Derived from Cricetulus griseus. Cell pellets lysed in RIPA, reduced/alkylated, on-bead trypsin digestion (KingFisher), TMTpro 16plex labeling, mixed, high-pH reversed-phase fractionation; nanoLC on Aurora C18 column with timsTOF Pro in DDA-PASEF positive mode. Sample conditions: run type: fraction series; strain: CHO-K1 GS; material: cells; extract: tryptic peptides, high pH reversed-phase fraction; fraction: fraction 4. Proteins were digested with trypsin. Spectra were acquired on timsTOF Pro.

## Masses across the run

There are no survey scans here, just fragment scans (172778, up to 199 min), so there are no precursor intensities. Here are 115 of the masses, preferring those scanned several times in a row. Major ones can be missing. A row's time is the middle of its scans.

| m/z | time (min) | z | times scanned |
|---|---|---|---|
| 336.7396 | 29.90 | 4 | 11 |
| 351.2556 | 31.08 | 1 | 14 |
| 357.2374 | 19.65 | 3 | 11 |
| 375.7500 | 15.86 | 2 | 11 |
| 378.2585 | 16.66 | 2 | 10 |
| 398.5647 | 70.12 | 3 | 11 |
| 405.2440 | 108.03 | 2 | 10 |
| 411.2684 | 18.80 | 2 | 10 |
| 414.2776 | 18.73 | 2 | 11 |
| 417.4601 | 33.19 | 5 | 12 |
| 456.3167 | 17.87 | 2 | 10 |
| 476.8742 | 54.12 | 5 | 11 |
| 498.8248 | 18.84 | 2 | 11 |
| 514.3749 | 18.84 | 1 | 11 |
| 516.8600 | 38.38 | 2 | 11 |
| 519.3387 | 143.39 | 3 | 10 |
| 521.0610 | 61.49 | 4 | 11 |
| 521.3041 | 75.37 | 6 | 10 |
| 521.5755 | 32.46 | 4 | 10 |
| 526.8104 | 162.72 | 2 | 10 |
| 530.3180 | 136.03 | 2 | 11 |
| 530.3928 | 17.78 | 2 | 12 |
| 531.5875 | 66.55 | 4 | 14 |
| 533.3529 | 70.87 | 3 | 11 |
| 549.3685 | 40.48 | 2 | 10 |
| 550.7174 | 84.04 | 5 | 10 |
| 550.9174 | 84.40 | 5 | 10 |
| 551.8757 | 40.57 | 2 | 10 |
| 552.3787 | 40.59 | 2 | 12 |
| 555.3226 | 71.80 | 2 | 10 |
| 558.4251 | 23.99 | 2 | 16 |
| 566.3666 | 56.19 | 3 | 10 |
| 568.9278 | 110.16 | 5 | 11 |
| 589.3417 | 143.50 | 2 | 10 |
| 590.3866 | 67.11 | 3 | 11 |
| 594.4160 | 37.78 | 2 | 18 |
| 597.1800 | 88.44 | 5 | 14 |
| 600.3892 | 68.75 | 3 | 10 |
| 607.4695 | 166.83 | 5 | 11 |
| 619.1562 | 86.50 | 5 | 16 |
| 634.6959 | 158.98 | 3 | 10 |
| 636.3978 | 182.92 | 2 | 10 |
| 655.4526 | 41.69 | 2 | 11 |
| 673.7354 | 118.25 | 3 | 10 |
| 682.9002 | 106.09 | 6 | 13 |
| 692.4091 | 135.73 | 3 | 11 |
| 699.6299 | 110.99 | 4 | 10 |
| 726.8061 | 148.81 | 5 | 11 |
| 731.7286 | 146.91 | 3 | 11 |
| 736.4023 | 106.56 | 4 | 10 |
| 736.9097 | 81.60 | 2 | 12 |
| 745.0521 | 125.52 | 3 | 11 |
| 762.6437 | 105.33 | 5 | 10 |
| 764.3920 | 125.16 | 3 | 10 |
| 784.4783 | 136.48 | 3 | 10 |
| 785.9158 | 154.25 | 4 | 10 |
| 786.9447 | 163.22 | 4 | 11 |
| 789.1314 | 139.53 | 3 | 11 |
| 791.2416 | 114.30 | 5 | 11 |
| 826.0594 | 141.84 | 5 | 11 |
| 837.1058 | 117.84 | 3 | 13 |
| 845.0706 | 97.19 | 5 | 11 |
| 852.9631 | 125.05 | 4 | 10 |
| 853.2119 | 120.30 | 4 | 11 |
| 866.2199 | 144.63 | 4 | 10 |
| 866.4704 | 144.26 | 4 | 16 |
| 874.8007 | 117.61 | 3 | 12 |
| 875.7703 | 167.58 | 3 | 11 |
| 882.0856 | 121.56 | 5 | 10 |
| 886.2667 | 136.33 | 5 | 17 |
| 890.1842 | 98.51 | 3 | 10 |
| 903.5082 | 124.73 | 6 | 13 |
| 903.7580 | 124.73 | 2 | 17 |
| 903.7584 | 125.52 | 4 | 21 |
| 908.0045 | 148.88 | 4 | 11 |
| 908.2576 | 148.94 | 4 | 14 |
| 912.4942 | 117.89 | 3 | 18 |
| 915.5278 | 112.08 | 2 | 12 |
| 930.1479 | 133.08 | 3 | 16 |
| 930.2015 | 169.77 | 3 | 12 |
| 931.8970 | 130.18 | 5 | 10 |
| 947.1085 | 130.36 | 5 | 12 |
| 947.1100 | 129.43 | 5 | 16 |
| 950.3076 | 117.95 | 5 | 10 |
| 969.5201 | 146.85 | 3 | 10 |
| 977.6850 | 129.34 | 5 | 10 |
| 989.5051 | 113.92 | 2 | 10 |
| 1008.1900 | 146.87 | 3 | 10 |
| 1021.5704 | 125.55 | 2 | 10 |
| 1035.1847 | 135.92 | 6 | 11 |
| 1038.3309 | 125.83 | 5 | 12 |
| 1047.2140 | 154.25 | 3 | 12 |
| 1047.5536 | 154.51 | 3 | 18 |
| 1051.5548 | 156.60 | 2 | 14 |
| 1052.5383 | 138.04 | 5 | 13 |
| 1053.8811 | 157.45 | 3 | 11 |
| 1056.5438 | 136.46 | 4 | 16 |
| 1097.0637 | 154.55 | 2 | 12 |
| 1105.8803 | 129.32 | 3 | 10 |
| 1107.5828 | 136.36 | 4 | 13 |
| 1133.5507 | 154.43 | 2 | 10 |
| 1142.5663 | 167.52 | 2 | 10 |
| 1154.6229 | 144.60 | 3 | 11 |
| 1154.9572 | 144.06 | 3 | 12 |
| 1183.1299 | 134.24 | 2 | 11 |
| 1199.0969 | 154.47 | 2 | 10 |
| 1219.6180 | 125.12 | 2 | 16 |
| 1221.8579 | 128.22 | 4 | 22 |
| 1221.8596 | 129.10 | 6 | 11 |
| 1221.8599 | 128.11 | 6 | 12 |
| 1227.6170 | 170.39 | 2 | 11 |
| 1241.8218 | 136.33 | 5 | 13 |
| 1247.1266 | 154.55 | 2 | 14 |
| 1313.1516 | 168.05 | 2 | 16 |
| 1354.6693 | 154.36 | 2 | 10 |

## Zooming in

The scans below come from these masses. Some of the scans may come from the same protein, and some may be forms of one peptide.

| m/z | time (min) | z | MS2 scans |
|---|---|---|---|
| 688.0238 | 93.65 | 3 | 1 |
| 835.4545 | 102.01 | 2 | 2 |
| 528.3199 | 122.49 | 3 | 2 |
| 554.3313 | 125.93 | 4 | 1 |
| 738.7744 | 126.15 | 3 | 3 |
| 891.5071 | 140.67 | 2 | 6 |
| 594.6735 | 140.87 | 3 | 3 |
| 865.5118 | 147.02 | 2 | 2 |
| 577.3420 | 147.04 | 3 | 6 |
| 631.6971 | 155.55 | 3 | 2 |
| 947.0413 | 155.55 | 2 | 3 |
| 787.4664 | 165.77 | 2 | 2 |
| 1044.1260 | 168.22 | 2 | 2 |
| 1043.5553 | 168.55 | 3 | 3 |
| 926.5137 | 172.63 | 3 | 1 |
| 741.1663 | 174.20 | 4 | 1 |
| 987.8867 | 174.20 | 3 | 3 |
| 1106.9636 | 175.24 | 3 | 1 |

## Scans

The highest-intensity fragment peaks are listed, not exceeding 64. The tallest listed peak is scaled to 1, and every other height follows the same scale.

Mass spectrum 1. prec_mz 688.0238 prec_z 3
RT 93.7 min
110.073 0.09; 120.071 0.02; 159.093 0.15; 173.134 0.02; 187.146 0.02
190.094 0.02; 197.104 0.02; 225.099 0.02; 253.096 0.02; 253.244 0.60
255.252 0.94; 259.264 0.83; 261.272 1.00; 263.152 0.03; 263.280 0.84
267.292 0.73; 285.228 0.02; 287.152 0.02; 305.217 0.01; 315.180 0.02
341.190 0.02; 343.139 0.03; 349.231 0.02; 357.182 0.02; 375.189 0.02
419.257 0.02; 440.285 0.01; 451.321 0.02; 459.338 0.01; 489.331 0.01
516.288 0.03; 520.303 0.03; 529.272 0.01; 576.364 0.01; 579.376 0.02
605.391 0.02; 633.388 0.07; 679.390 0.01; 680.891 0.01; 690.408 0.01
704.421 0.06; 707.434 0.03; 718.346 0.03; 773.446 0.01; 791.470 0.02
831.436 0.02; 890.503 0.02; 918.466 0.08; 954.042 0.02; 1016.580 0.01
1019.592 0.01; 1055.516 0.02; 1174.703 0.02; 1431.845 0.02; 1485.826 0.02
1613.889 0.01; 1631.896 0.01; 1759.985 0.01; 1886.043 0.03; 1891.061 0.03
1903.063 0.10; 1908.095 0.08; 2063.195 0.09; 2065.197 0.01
Peak assignments:
516.29,y5
718.35,y7
831.44,y8
918.47,y9
1055.52,y10
489.33,b2
576.36,b3
633.39,b4
605.39,a4
110.07,imm H
159.09,imm W
Sequences that fit: {"[TMTpro]-ALSGWTSHSISDGNGLR": "90%"}
Protein: Prostaglandin reductase 1 (Ptgr1, A0A8C2LI73)

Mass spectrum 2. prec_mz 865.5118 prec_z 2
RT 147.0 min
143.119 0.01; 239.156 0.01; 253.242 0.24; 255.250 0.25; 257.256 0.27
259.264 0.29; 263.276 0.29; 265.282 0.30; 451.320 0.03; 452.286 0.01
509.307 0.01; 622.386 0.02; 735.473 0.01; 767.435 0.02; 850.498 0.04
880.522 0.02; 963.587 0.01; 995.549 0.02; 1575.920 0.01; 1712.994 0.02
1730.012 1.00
Peak assignments:
451.32,y1
767.44,y4
880.52,y5
995.55,y6
452.29,b1
509.31,b2
622.39,b3
735.47,b4
850.50,b5
963.59,b6
1730.01,precursor
Sequences that fit: {"[TMTpro]-FGLLDIC[Carbamidomethyl]GVK[TMTpro]": "90%"}
Protein: Prostaglandin reductase 1 (Ptgr1, A0A8C2LI73)

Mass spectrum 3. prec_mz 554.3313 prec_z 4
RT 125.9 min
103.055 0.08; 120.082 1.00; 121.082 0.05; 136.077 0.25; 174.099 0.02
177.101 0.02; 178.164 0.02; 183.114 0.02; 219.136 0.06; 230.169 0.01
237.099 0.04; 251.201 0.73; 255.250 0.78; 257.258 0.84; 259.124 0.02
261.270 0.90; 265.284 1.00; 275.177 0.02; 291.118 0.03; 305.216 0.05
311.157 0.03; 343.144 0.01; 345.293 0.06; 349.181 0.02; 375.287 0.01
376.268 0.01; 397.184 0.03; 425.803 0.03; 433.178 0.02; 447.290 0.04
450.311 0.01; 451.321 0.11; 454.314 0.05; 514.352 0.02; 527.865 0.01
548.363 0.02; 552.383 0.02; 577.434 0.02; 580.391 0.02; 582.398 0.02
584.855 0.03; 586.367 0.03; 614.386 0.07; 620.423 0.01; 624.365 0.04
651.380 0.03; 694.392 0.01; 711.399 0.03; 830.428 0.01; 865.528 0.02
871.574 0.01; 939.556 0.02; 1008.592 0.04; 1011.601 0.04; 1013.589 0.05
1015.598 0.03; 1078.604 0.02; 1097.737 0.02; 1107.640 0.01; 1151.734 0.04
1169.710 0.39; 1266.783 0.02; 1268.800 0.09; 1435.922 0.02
Peak assignments:
451.32,y1
614.39,y2
425.80,b2^2+
454.31,b3^2+
1169.71,b5
1268.80,b6
711.40,y3-NH3
120.08,imm F
136.08,imm Y
305.22,whole tag
Sequences that fit: {"[TMTpro]-K[TMTpro]LGFDVAFNYK[TMTpro]": "99%"}
Protein: Prostaglandin reductase 1 (Ptgr1, A0A8C2LI73)

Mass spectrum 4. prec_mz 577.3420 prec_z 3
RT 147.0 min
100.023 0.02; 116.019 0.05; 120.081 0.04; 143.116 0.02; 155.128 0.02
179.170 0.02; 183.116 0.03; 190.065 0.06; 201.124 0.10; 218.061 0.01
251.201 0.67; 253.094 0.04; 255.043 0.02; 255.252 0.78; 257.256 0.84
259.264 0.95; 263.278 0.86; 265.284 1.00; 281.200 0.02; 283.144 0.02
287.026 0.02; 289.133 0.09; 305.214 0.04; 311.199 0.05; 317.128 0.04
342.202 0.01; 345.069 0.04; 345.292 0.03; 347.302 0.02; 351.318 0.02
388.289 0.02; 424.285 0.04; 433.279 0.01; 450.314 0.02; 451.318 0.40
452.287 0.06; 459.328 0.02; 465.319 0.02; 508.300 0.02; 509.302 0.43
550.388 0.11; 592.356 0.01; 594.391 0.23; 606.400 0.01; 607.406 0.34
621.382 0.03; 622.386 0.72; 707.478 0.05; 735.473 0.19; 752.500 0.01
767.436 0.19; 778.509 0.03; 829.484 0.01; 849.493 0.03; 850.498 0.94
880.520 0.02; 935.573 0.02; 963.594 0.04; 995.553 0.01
Same neutral mass as scan 2, at another charge and at about the same time. Recurring here: scan 2's b3, b4, b5, b6, y1, y4, y5 and y6.
Peak assignments:
451.32,y1
550.39,y2
607.41,y3
767.44,y4
880.52,y5
995.55,y6
452.29,b1
509.30,b2
622.39,b3
735.47,b4
850.50,b5
963.59,b6
424.29,a1
594.39,a3
707.48,a4
317.13,internal C[Carbamidomethyl]GV
342.20,internal LLD
120.08,imm F
305.21,whole tag
Sequences that fit: {"[TMTpro]-FGLLDIC[Carbamidomethyl]GVK[TMTpro]": "99%"}
Protein: Prostaglandin reductase 1 (Ptgr1, A0A8C2LI73)

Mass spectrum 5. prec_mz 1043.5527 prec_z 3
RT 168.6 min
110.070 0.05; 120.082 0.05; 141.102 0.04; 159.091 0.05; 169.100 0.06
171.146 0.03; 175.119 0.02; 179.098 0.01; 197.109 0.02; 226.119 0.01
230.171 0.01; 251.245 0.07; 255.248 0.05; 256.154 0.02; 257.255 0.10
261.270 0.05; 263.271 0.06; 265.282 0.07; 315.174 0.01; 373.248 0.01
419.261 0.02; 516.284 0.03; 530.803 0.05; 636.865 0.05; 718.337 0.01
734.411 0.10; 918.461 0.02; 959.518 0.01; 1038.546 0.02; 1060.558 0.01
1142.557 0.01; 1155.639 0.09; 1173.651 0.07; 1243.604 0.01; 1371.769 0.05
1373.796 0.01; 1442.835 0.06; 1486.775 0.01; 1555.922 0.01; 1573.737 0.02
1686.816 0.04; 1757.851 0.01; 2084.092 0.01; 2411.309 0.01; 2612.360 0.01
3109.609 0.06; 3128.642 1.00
Compared with scan 1, this peptide measures about 1066.59 Da heavier. The peaks in common include scan 1's y5, y7 and y9. Moved by the same mass: that scan's b2 to 1555.92 (b13 here).
Peak assignments:
175.12,y1
516.28,y5
718.34,y7
918.46,y9
1142.56,y11
1243.60,y12
1573.74,y15
1686.82,y16
1757.85,y17
419.26,b1
734.41,b4
959.52,b7
1060.56,b8
1173.65,b9
1371.77,b11
1442.84,b12
1555.92,b13
2411.31,b21
1155.64,b9-H2O
3128.64,precursor
226.12,internal PAG
110.07,imm H
120.08,imm F
159.09,imm W
Sequences that fit: {"[TMTpro]-NPAFPAGTIVVALSGWTSHSISDGNGLR": "99%"}
Protein: Prostaglandin reductase 1 (Ptgr1, A0A8C2LI73)

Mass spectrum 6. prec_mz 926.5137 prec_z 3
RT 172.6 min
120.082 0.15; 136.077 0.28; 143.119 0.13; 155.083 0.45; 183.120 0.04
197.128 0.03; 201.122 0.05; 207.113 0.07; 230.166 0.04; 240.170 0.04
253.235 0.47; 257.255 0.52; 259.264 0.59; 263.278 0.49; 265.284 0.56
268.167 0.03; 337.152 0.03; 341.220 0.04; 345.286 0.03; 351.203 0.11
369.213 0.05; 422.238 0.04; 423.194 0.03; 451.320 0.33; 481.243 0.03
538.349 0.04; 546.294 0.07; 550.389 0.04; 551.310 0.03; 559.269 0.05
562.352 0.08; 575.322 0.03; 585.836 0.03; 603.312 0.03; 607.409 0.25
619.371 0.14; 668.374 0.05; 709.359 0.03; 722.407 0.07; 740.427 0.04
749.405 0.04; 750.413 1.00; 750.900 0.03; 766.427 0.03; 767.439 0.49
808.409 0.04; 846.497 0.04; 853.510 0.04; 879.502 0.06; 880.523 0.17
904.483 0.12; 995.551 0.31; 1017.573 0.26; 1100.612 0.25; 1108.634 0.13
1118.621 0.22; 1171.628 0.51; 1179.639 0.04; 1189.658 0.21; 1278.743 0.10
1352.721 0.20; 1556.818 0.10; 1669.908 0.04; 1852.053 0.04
Relative to scan 2, the neutral mass is about 1047.51 Da heavier. Recurring here: scan 2's y1, y4, y5 and y6. Moved by the same mass: that scan's b2 to 1556.82 (b13 here), b3 to 1669.91 (b14 here).
Peak assignments:
451.32,y1
550.39,y2
607.41,y3
767.44,y4
880.52,y5
995.55,y6
1108.63,y7
1278.74,y9
562.35,b3
619.37,b4
750.41,b5
904.48,b7
1017.57,b8
1118.62,b9
1189.66,b10
1352.72,b11
1556.82,b13
1669.91,b14
1100.61,b9-H2O
155.08,internal PG
201.12,internal TV
268.17,internal PGL
369.21,internal PGLT
481.24,internal YFGL
603.31,internal PGLTAY
120.08,imm F
136.08,imm Y
Sequences that fit: {"[TMTpro]-GTVGMPGLTAYFGLLDIC[Carbamidomethyl]GVK[TMTpro]": "99%"}
Protein: Prostaglandin reductase 1 (Ptgr1, A0A8C2LI73)

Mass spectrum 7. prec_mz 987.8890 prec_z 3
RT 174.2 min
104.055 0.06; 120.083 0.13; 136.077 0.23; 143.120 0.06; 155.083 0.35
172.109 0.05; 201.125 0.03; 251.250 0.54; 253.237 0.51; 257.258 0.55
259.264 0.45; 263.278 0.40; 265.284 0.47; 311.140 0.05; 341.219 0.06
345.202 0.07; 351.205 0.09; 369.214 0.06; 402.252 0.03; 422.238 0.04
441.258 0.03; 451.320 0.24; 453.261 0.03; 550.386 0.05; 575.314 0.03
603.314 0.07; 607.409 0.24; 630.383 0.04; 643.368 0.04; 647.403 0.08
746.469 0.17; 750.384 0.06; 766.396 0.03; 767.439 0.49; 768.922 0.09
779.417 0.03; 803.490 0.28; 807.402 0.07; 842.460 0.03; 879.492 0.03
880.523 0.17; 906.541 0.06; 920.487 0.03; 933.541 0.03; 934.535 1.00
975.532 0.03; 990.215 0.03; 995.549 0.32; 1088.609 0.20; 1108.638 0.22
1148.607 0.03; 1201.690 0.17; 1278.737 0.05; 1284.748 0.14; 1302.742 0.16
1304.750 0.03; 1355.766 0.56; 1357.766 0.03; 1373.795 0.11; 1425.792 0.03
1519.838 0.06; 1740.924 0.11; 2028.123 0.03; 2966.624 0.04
Compared with scan 6, this peptide measures about 184.13 Da heavier. The peaks in common include scan 6's y1, y2, y3, y4, y5, y6, y7 and y9. Moved by the same mass: scan 6's b3 to 746.47 (b5 here), b4 to 803.49 (b6 here), b5 to 934.54 (b7 here), b7 to 1088.61 (b9 here), b8 to 1201.69 (b10 here).
Peak assignments:
451.32,y1
550.39,y2
607.41,y3
767.44,y4
880.52,y5
995.55,y6
1108.64,y7
1278.74,y9
1425.79,y10
2028.12,y16
647.40,b4
746.47,b5
803.49,b6
934.54,b7
1088.61,b9
1201.69,b10
1302.74,b11
1740.92,b15
1355.77,b12-H2O
906.54,a7
155.08,internal PG
201.13,internal TV
311.14,internal YF
369.21,internal PGLT
603.31,internal PGLTAY
104.06,imm M
120.08,imm F
136.08,imm Y
Sequences that fit: {"[TMTpro]-ALGTVGMPGLTAYFGLLDIC[Carbamidomethyl]GVK[TMTpro]": "99%"}
Protein: Prostaglandin reductase 1 (Ptgr1, A0A8C2LI73)

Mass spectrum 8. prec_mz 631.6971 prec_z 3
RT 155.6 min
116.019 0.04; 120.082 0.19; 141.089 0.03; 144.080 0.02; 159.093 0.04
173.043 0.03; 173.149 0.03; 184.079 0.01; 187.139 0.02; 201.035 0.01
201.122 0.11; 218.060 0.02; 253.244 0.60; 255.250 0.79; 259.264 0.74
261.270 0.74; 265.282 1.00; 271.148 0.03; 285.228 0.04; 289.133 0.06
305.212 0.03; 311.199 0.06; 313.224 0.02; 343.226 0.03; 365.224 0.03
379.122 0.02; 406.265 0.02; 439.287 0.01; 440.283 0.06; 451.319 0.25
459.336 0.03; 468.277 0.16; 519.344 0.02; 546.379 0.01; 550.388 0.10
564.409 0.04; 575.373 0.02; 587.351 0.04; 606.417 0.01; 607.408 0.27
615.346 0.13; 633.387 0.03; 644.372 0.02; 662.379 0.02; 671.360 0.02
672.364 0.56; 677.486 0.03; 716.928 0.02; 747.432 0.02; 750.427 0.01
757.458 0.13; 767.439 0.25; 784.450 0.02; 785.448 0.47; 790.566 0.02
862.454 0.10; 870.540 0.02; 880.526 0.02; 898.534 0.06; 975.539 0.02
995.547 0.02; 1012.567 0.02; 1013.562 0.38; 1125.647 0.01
Relative to scan 2, this peptide measures about 163.06 Da heavier. Shared peaks include that scan's y1, y4, y5 and y6. Moved by the same mass: that scan's b1 to 615.35 (b2 here), b2 to 672.36 (b3 here), b3 to 785.45 (b4 here), b4 to 898.53 (b5 here), b5 to 1013.56 (b6 here).
Peak assignments:
451.32,y1
550.39,y2
607.41,y3
767.44,y4
880.53,y5
995.55,y6
468.28,b1
615.35,b2
672.36,b3
785.45,b4
898.53,b5
1013.56,b6
440.28,a1
587.35,a2
644.37,a3
757.46,a4
870.54,a5
120.08,imm F
305.21,whole tag
Sequences that fit: {"[TMTpro]-YFGLLDIC[Carbamidomethyl]GVK[TMTpro]": "99%"}
Protein: Prostaglandin reductase 1 (Ptgr1, A0A8C2LI73)

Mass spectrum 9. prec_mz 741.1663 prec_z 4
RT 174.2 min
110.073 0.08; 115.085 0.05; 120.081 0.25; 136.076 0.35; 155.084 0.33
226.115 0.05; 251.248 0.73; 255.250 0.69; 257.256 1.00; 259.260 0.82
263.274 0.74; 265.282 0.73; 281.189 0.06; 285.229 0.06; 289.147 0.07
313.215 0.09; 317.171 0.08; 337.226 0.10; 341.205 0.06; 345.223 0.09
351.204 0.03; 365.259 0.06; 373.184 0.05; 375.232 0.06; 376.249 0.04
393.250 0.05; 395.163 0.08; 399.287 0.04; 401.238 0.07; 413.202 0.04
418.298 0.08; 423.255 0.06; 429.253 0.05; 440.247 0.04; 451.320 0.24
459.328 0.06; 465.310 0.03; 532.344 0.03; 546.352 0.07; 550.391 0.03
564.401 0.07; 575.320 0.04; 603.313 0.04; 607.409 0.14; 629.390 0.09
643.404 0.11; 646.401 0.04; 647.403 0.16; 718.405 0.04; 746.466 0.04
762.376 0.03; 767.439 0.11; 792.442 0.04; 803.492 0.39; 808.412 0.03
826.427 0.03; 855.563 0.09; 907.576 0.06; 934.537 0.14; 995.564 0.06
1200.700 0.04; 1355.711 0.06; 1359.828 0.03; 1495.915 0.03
The same neutral mass as scan 7, in a different charge state and at about the same time. The peaks in common include that scan's b5, b6, b7, y1, y2, y3, y4 and y6.
Peak assignments:
451.32,y1
550.39,y2
607.41,y3
767.44,y4
995.56,y6
376.25,b1
546.35,b3
647.40,b4
746.47,b5
803.49,b6
934.54,b7
629.39,b4-H2O
440.25,internal PGLTA
603.31,internal PGLTAY
120.08,imm F
136.08,imm Y
Sequences that fit: {"[TMTpro]-ALGTVGMPGLTAYFGLLDIC[Carbamidomethyl]GVK[TMTpro]": "99%"}
Protein: Prostaglandin reductase 1 (Ptgr1, A0A8C2LI73)

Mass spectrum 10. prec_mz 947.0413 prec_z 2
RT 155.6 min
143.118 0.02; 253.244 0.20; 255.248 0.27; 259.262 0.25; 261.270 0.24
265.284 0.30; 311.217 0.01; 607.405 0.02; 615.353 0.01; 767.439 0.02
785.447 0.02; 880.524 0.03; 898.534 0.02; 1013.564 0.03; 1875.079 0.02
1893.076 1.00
The same neutral mass as scan 8, at another charge and at about the same time. Shared peaks include that scan's b2, b4, b5, b6, y3, y4 and y5.
Peak assignments:
607.41,y3
767.44,y4
880.52,y5
615.35,b2
785.45,b4
898.53,b5
1013.56,b6
1893.08,precursor
Sequences that fit: {"[TMTpro]-YFGLLDIC[Carbamidomethyl]GVK[TMTpro]": "90%"}
Protein: Prostaglandin reductase 1 (Ptgr1, A0A8C2LI73)

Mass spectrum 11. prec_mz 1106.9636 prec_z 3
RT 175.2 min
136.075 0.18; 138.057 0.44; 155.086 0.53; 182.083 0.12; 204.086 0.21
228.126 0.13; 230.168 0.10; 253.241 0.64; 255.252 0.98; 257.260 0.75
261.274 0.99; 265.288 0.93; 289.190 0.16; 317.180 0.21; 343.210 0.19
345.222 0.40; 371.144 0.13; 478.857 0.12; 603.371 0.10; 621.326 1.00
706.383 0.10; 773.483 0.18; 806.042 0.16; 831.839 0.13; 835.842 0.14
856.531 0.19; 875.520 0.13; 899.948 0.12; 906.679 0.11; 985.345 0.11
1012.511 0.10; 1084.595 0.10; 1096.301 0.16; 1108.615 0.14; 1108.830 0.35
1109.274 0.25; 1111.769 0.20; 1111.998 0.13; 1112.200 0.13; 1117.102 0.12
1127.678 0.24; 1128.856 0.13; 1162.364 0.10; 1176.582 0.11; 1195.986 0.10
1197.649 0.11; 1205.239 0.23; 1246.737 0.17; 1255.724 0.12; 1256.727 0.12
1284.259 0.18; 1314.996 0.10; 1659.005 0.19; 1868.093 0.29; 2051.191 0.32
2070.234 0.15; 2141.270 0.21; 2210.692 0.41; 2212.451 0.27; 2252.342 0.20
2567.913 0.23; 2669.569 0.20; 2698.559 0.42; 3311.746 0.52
Peak assignments:
182.08,y1
621.33,y6
1659.01,b9
1255.72,b18^2+
1284.26,b19^2+
2698.56,b20
2051.19,b13-H2O
1246.74,b18-H2O^2+
136.08,imm Y
Sequences that fit: {"[TMTpro]-LPAEWPDK[TMTpro]LPLSLALGTVGMPGLTAY": "40%"}
Protein: Prostaglandin reductase 1 (Ptgr1, A0A8C2LI73), if the peptide is right

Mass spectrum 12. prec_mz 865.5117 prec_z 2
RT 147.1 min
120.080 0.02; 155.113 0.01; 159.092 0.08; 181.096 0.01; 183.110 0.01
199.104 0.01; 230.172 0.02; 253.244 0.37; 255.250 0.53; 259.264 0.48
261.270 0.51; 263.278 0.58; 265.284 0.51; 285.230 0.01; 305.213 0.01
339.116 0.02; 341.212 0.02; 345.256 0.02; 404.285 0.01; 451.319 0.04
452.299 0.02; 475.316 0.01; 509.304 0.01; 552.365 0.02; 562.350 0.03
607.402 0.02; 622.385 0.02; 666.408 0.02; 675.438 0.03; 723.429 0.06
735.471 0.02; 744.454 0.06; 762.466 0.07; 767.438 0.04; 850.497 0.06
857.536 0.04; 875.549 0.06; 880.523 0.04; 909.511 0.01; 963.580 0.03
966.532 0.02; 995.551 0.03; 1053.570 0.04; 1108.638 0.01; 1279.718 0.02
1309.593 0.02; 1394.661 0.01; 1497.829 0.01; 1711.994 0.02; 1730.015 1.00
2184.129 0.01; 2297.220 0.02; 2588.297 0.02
The same precursor as scan 2 and at about the same time. Shared peaks include scan 2's b3, b4, b5, b6, y1, y4, y5 and y6.
Peak assignments:
451.32,y1
607.40,y3
767.44,y4
880.52,y5
995.55,y6
1108.64,y7
509.30,b2
622.39,b3
735.47,b4
850.50,b5
963.58,b6
1730.02,precursor
120.08,imm F
305.21,whole tag
Sequences that fit: {"[TMTpro]-FGLLDIC[Carbamidomethyl]GVK[TMTpro]": "90%"}
Protein: Prostaglandin reductase 1 (Ptgr1, A0A8C2LI73)

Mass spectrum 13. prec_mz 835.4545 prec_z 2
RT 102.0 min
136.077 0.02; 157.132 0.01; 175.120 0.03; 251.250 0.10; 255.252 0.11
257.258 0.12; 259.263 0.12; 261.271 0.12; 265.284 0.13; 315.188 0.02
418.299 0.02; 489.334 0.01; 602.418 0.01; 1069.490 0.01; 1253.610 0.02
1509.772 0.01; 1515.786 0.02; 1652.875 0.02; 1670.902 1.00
Peak assignments:
175.12,y1
418.30,b1
489.33,b2
602.42,b3
136.08,imm Y
Sequences that fit: {"[TMTpro]-IAIC[Carbamidomethyl]GAISQYNR": "90%"}
Protein: Prostaglandin reductase 1 (Ptgr1, A0A8C2LI73)

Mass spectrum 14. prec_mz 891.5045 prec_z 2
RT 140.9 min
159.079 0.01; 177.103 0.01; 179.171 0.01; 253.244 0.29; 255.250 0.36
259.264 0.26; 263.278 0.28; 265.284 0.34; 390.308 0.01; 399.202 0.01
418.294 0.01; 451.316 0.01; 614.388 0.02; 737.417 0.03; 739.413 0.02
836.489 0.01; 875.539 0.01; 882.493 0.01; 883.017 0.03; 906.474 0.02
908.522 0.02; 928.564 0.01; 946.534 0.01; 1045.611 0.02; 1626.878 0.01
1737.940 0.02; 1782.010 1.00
Against scan 3, the neutral mass is about 432.30 Da lighter. Recurring here: scan 3's y1 and y2. Moved by the same mass: scan 3's b5 to 737.42 (b4 here), b6 to 836.49 (b5 here).
Peak assignments:
451.32,y1
614.39,y2
946.53,y5
1045.61,y6
418.29,b1
737.42,b4
836.49,b5
390.31,a1
882.49,precursor-H2O^2+
1782.01,precursor
Sequences that fit: {"[TMTpro]-LGFDVAFNYK[TMTpro]": "90%"}
Protein: Prostaglandin reductase 1 (Ptgr1, A0A8C2LI73)

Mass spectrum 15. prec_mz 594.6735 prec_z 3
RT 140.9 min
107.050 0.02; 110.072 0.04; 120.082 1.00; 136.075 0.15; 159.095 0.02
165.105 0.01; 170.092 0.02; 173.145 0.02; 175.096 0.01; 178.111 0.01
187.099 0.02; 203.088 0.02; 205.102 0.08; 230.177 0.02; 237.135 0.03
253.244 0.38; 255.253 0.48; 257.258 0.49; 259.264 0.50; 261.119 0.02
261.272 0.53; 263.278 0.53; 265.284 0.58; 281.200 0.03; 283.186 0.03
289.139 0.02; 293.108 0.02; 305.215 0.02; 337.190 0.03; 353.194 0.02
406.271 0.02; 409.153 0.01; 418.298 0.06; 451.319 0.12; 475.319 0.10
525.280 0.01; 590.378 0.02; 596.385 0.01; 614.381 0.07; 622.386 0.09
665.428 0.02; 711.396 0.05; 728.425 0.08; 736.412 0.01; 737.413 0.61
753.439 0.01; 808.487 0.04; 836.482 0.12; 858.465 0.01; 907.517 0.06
The same neutral mass as scan 14, at another charge and at about the same time. Shared peaks include scan 14's b1, b4, b5, y1 and y2.
Peak assignments:
451.32,y1
614.38,y2
728.43,y3
418.30,b1
475.32,b2
622.39,b3
737.41,b4
836.48,b5
907.52,b6
711.40,y3-NH3
858.47,y4-NH3
808.49,a5
120.08,imm F
136.08,imm Y
305.22,whole tag
Sequences that fit: {"[TMTpro]-LGFDVAFNYK[TMTpro]": "99%"}
Protein: Prostaglandin reductase 1 (Ptgr1, A0A8C2LI73)

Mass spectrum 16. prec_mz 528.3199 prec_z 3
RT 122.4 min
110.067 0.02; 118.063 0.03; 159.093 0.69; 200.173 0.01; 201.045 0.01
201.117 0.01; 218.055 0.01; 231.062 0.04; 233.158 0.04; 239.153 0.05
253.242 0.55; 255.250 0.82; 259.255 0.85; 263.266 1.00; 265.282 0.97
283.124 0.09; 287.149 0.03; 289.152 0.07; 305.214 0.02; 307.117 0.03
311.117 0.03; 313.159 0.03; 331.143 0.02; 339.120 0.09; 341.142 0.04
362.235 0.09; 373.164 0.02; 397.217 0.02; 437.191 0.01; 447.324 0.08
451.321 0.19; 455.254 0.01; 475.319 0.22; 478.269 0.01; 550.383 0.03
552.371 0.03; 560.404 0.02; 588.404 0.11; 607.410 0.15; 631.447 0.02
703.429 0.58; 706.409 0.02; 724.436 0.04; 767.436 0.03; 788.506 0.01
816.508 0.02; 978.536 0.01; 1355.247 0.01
Relative to scan 4, this peptide measures about 147.07 Da lighter. Recurring here: that scan's y1, y2, y3 and y4. Moved by the same mass: that scan's b2 to 362.24 (b1 here), b3 to 475.32 (b2 here), b4 to 588.40 (b3 here), b5 to 703.43 (b4 here).
Peak assignments:
451.32,y1
550.38,y2
607.41,y3
767.44,y4
362.24,b1
475.32,b2
588.40,b3
703.43,b4
816.51,b5
978.54,y6-NH3
447.32,a2
560.40,a3
331.14,internal IC[Carbamidomethyl]G
305.21,whole tag
Sequences that fit: {"[TMTpro]-GLLDIC[Carbamidomethyl]GVK[TMTpro]": "99%"}
Protein: Prostaglandin reductase 1 (Ptgr1, A0A8C2LI73)

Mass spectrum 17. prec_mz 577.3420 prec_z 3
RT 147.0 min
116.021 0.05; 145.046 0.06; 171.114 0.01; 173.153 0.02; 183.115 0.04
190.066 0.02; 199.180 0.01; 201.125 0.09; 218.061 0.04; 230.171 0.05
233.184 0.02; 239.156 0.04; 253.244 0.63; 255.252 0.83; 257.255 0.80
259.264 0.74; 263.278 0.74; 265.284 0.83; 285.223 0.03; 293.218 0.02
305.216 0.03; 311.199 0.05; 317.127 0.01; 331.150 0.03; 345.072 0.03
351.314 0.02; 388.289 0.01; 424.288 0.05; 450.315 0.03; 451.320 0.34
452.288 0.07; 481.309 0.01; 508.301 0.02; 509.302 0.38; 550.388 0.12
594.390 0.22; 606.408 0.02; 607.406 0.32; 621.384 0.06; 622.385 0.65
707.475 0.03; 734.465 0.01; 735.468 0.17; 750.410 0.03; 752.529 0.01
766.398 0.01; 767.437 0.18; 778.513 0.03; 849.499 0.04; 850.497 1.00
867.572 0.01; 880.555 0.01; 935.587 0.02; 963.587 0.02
The same precursor as scan 4 and at about the same time. The peaks in common include scan 4's b3, b4, b5, b6, y1, y2, y3 and y4.
Peak assignments:
451.32,y1
550.39,y2
607.41,y3
767.44,y4
452.29,b1
509.30,b2
622.39,b3
735.47,b4
850.50,b5
963.59,b6
750.41,y4-NH3
424.29,a1
481.31,a2
594.39,a3
707.48,a4
935.59,a6
317.13,internal C[Carbamidomethyl]GV
305.22,whole tag
Sequences that fit: {"[TMTpro]-FGLLDIC[Carbamidomethyl]GVK[TMTpro]": "99%"}
Protein: Prostaglandin reductase 1 (Ptgr1, A0A8C2LI73)

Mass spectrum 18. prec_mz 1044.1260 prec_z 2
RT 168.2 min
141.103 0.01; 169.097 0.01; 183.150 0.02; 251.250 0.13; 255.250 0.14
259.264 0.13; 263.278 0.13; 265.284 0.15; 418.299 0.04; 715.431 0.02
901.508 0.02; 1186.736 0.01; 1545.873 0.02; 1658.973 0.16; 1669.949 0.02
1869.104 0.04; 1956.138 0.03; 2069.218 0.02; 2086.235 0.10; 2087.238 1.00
Peak assignments:
1186.74,y8
1669.95,y12
418.30,b1
715.43,b4
901.51,b5
1545.87,b8
1658.97,b9
1869.10,b11
1956.14,b12
2087.24,precursor
Sequences that fit: {"[TMTpro]-LPAEWPDK[TMTpro]LPLSL": "99%"}
Protein: Prostaglandin reductase 1 (Ptgr1, A0A8C2LI73)

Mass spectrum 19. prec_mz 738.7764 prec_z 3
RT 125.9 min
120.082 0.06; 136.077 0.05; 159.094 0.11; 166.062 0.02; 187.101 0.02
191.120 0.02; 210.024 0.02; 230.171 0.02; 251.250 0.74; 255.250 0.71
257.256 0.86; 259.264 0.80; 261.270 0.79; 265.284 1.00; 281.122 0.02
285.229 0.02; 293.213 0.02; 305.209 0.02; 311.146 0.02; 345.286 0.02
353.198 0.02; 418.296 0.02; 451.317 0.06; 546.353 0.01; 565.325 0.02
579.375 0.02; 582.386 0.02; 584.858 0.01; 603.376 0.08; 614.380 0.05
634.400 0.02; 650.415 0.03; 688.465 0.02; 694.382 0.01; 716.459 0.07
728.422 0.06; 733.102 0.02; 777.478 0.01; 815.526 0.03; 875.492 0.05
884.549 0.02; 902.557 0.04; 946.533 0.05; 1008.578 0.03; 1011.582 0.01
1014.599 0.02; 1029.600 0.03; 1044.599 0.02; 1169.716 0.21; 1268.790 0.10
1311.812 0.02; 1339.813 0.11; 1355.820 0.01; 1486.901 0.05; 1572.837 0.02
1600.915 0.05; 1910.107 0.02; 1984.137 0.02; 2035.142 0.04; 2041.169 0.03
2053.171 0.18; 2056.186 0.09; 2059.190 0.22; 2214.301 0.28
Same neutral mass as scan 3, at another charge and at about the same time. Shared peaks include scan 3's b5, b6, y1 and y2.
Peak assignments:
451.32,y1
614.38,y2
728.42,y3
875.49,y4
946.53,y5
1169.72,b5
1268.79,b6
1339.81,b7
1486.90,b8
1600.92,b9
733.10,precursor-NH3^3+
2214.30,precursor
120.08,imm F
136.08,imm Y
Sequences that fit: {"[TMTpro]-K[TMTpro]LGFDVAFNYK[TMTpro]": "85%"}
Protein: Prostaglandin reductase 1 (Ptgr1, A0A8C2LI73)

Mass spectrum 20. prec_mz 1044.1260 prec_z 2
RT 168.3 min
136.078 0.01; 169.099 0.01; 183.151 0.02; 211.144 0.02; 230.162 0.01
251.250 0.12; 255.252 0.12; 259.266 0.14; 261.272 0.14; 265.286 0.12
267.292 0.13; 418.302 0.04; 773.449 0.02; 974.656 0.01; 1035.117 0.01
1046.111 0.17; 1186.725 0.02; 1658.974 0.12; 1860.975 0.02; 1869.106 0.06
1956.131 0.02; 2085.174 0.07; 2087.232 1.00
Same precursor as scan 18 and at about the same time. The peaks in common include scan 18's b1, b9, b11, b12 and y8.
Peak assignments:
974.66,y6
1186.73,y8
418.30,b1
773.45,b8^2+
1658.97,b9
1869.11,b11
1956.13,b12
1035.12,precursor-H2O^2+
2087.23,precursor
Sequences that fit: {"[TMTpro]-LPAEWPDK[TMTpro]LPLSL": "90%"}
Protein: Prostaglandin reductase 1 (Ptgr1, A0A8C2LI73)

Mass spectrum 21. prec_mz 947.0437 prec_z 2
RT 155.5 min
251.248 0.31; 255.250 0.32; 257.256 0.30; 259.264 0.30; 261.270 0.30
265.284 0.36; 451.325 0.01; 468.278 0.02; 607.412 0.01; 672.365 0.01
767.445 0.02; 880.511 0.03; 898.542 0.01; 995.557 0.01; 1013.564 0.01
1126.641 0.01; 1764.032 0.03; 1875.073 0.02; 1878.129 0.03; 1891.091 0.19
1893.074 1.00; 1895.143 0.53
The same neutral mass as scan 8, in a different charge state and at about the same time. Recurring here: that scan's b3, b5, b6, y1, y3, y4, y5 and y6.
Peak assignments:
451.33,y1
607.41,y3
767.45,y4
880.51,y5
995.56,y6
468.28,b1
672.37,b3
898.54,b5
1013.56,b6
1126.64,b7
1893.07,precursor
Sequences that fit: {"[TMTpro]-YFGLLDIC[Carbamidomethyl]GVK[TMTpro]": "90%"}
Protein: Prostaglandin reductase 1 (Ptgr1, A0A8C2LI73)

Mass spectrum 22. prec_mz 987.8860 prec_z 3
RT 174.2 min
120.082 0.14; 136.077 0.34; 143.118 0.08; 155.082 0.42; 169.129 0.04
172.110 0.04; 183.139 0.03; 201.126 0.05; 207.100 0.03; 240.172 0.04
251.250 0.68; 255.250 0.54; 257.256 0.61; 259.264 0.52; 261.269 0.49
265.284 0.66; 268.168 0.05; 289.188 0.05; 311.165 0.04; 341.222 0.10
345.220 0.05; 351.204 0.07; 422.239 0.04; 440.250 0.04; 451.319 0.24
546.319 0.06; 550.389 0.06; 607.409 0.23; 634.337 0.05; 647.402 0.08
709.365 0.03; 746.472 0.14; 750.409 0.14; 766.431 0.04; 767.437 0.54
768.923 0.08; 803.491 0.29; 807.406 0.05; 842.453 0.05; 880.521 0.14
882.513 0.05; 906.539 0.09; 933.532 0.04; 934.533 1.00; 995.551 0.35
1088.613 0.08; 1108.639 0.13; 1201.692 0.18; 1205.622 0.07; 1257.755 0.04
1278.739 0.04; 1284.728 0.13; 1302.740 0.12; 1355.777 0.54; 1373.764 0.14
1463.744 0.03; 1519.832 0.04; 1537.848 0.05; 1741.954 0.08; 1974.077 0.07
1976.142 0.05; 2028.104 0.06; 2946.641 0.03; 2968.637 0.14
Same neutral mass as scan 9, in a different charge state and at about the same time. The peaks in common include that scan's b5, b6, b7, y1, y2, y3, y4 and y6.
Peak assignments:
451.32,y1
550.39,y2
607.41,y3
767.44,y4
880.52,y5
995.55,y6
1108.64,y7
1278.74,y9
2028.10,y16
647.40,b4
746.47,b5
803.49,b6
934.53,b7
1088.61,b9
1201.69,b10
1302.74,b11
1373.76,b12
750.41,y4-NH3
1284.73,b11-H2O
1355.78,b12-H2O
906.54,a7
155.08,internal PG
440.25,internal PGLTA
120.08,imm F
136.08,imm Y
Sequences that fit: {"[TMTpro]-ALGTVGMPGLTAYFGLLDIC[Carbamidomethyl]GVK[TMTpro]": "99%"}
Protein: Prostaglandin reductase 1 (Ptgr1, A0A8C2LI73)

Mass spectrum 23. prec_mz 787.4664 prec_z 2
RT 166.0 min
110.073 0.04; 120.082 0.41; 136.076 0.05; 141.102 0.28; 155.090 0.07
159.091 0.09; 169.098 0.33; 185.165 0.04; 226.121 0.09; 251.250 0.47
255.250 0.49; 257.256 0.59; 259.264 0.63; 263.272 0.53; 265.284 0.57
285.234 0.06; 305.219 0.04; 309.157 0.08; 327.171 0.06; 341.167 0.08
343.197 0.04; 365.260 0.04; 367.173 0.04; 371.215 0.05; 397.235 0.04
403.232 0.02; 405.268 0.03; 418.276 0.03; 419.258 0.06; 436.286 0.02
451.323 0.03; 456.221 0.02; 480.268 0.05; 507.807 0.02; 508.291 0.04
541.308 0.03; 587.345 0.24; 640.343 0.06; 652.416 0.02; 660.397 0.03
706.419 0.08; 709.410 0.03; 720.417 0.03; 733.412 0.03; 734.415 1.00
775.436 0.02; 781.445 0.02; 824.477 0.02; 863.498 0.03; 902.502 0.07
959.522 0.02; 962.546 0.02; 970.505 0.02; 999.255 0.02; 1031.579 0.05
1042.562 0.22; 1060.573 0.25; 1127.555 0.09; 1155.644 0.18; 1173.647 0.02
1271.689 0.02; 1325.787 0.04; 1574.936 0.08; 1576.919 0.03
Relative to scan 5, this peptide measures about 1554.72 Da lighter. The peaks in common include scan 5's b1, b4, b7, b8 and b9.
Peak assignments:
419.26,b1
587.35,b3
734.42,b4
902.50,b6
959.52,b7
1060.57,b8
1173.65,b9
1042.56,b8-H2O
1155.64,b9-H2O
706.42,a4
343.20,internal AGTI
120.08,imm F
Sequences that fit: {"[TMTpro]-NPAFPAGTIVVAL": "99%"}
Protein: Prostaglandin reductase 1 (Ptgr1, A0A8C2LI73)

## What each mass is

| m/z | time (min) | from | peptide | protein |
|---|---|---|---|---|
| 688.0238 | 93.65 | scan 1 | [TMTpro]-ALSGWTSHSISDGNGLR | Ptgr1 |
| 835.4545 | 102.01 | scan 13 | [TMTpro]-IAIC[Carbamidomethyl]GAISQYNR | Ptgr1 |
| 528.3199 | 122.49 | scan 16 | [TMTpro]-GLLDIC[Carbamidomethyl]GVK[TMTpro] | Ptgr1 |
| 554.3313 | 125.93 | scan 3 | [TMTpro]-K[TMTpro]LGFDVAFNYK[TMTpro] | Ptgr1 |
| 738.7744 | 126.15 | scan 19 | [TMTpro]-K[TMTpro]LGFDVAFNYK[TMTpro] | Ptgr1 |
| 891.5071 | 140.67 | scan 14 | [TMTpro]-LGFDVAFNYK[TMTpro] | Ptgr1 |
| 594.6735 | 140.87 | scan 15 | [TMTpro]-LGFDVAFNYK[TMTpro] | Ptgr1 |
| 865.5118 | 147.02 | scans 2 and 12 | [TMTpro]-FGLLDIC[Carbamidomethyl]GVK[TMTpro] | Ptgr1 |
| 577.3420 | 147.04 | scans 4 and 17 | [TMTpro]-FGLLDIC[Carbamidomethyl]GVK[TMTpro] | Ptgr1 |
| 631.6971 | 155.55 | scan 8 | [TMTpro]-YFGLLDIC[Carbamidomethyl]GVK[TMTpro] | Ptgr1 |
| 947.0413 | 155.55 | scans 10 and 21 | [TMTpro]-YFGLLDIC[Carbamidomethyl]GVK[TMTpro] | Ptgr1 |
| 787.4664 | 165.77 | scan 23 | [TMTpro]-NPAFPAGTIVVAL | Ptgr1 |
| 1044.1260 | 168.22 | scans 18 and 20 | [TMTpro]-LPAEWPDK[TMTpro]LPLSL | Ptgr1 |
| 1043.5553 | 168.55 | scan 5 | [TMTpro]-NPAFPAGTIVVALSGWTSHSISDGNGLR | Ptgr1 |
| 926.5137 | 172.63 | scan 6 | [TMTpro]-GTVGMPGLTAYFGLLDIC[Carbamidomethyl]GVK[TMTpro] | Ptgr1 |
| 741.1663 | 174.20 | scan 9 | [TMTpro]-ALGTVGMPGLTAYFGLLDIC[Carbamidomethyl]GVK[TMTpro] | Ptgr1 |
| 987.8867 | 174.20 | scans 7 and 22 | [TMTpro]-ALGTVGMPGLTAYFGLLDIC[Carbamidomethyl]GVK[TMTpro] | Ptgr1 |
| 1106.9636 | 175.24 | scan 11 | [TMTpro]-LPAEWPDK[TMTpro]LPLSLALGTVGMPGLTAY (only a guess) | Ptgr1, if the peptide is right |

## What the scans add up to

- Scans 1, 2, 3, 4, 5, 6, 7, 8, 9, 10, 12, 13, 14, 15, 16, 17, 18, 19, 20, 21, 22 and 23: 12 peptides of Prostaglandin reductase 1 (Ptgr1, A0A8C2LI73). These scans cover residues 76-103, 105-140, 184-194 and 236-247 of its 329 residues. Scan 11 may belong here too.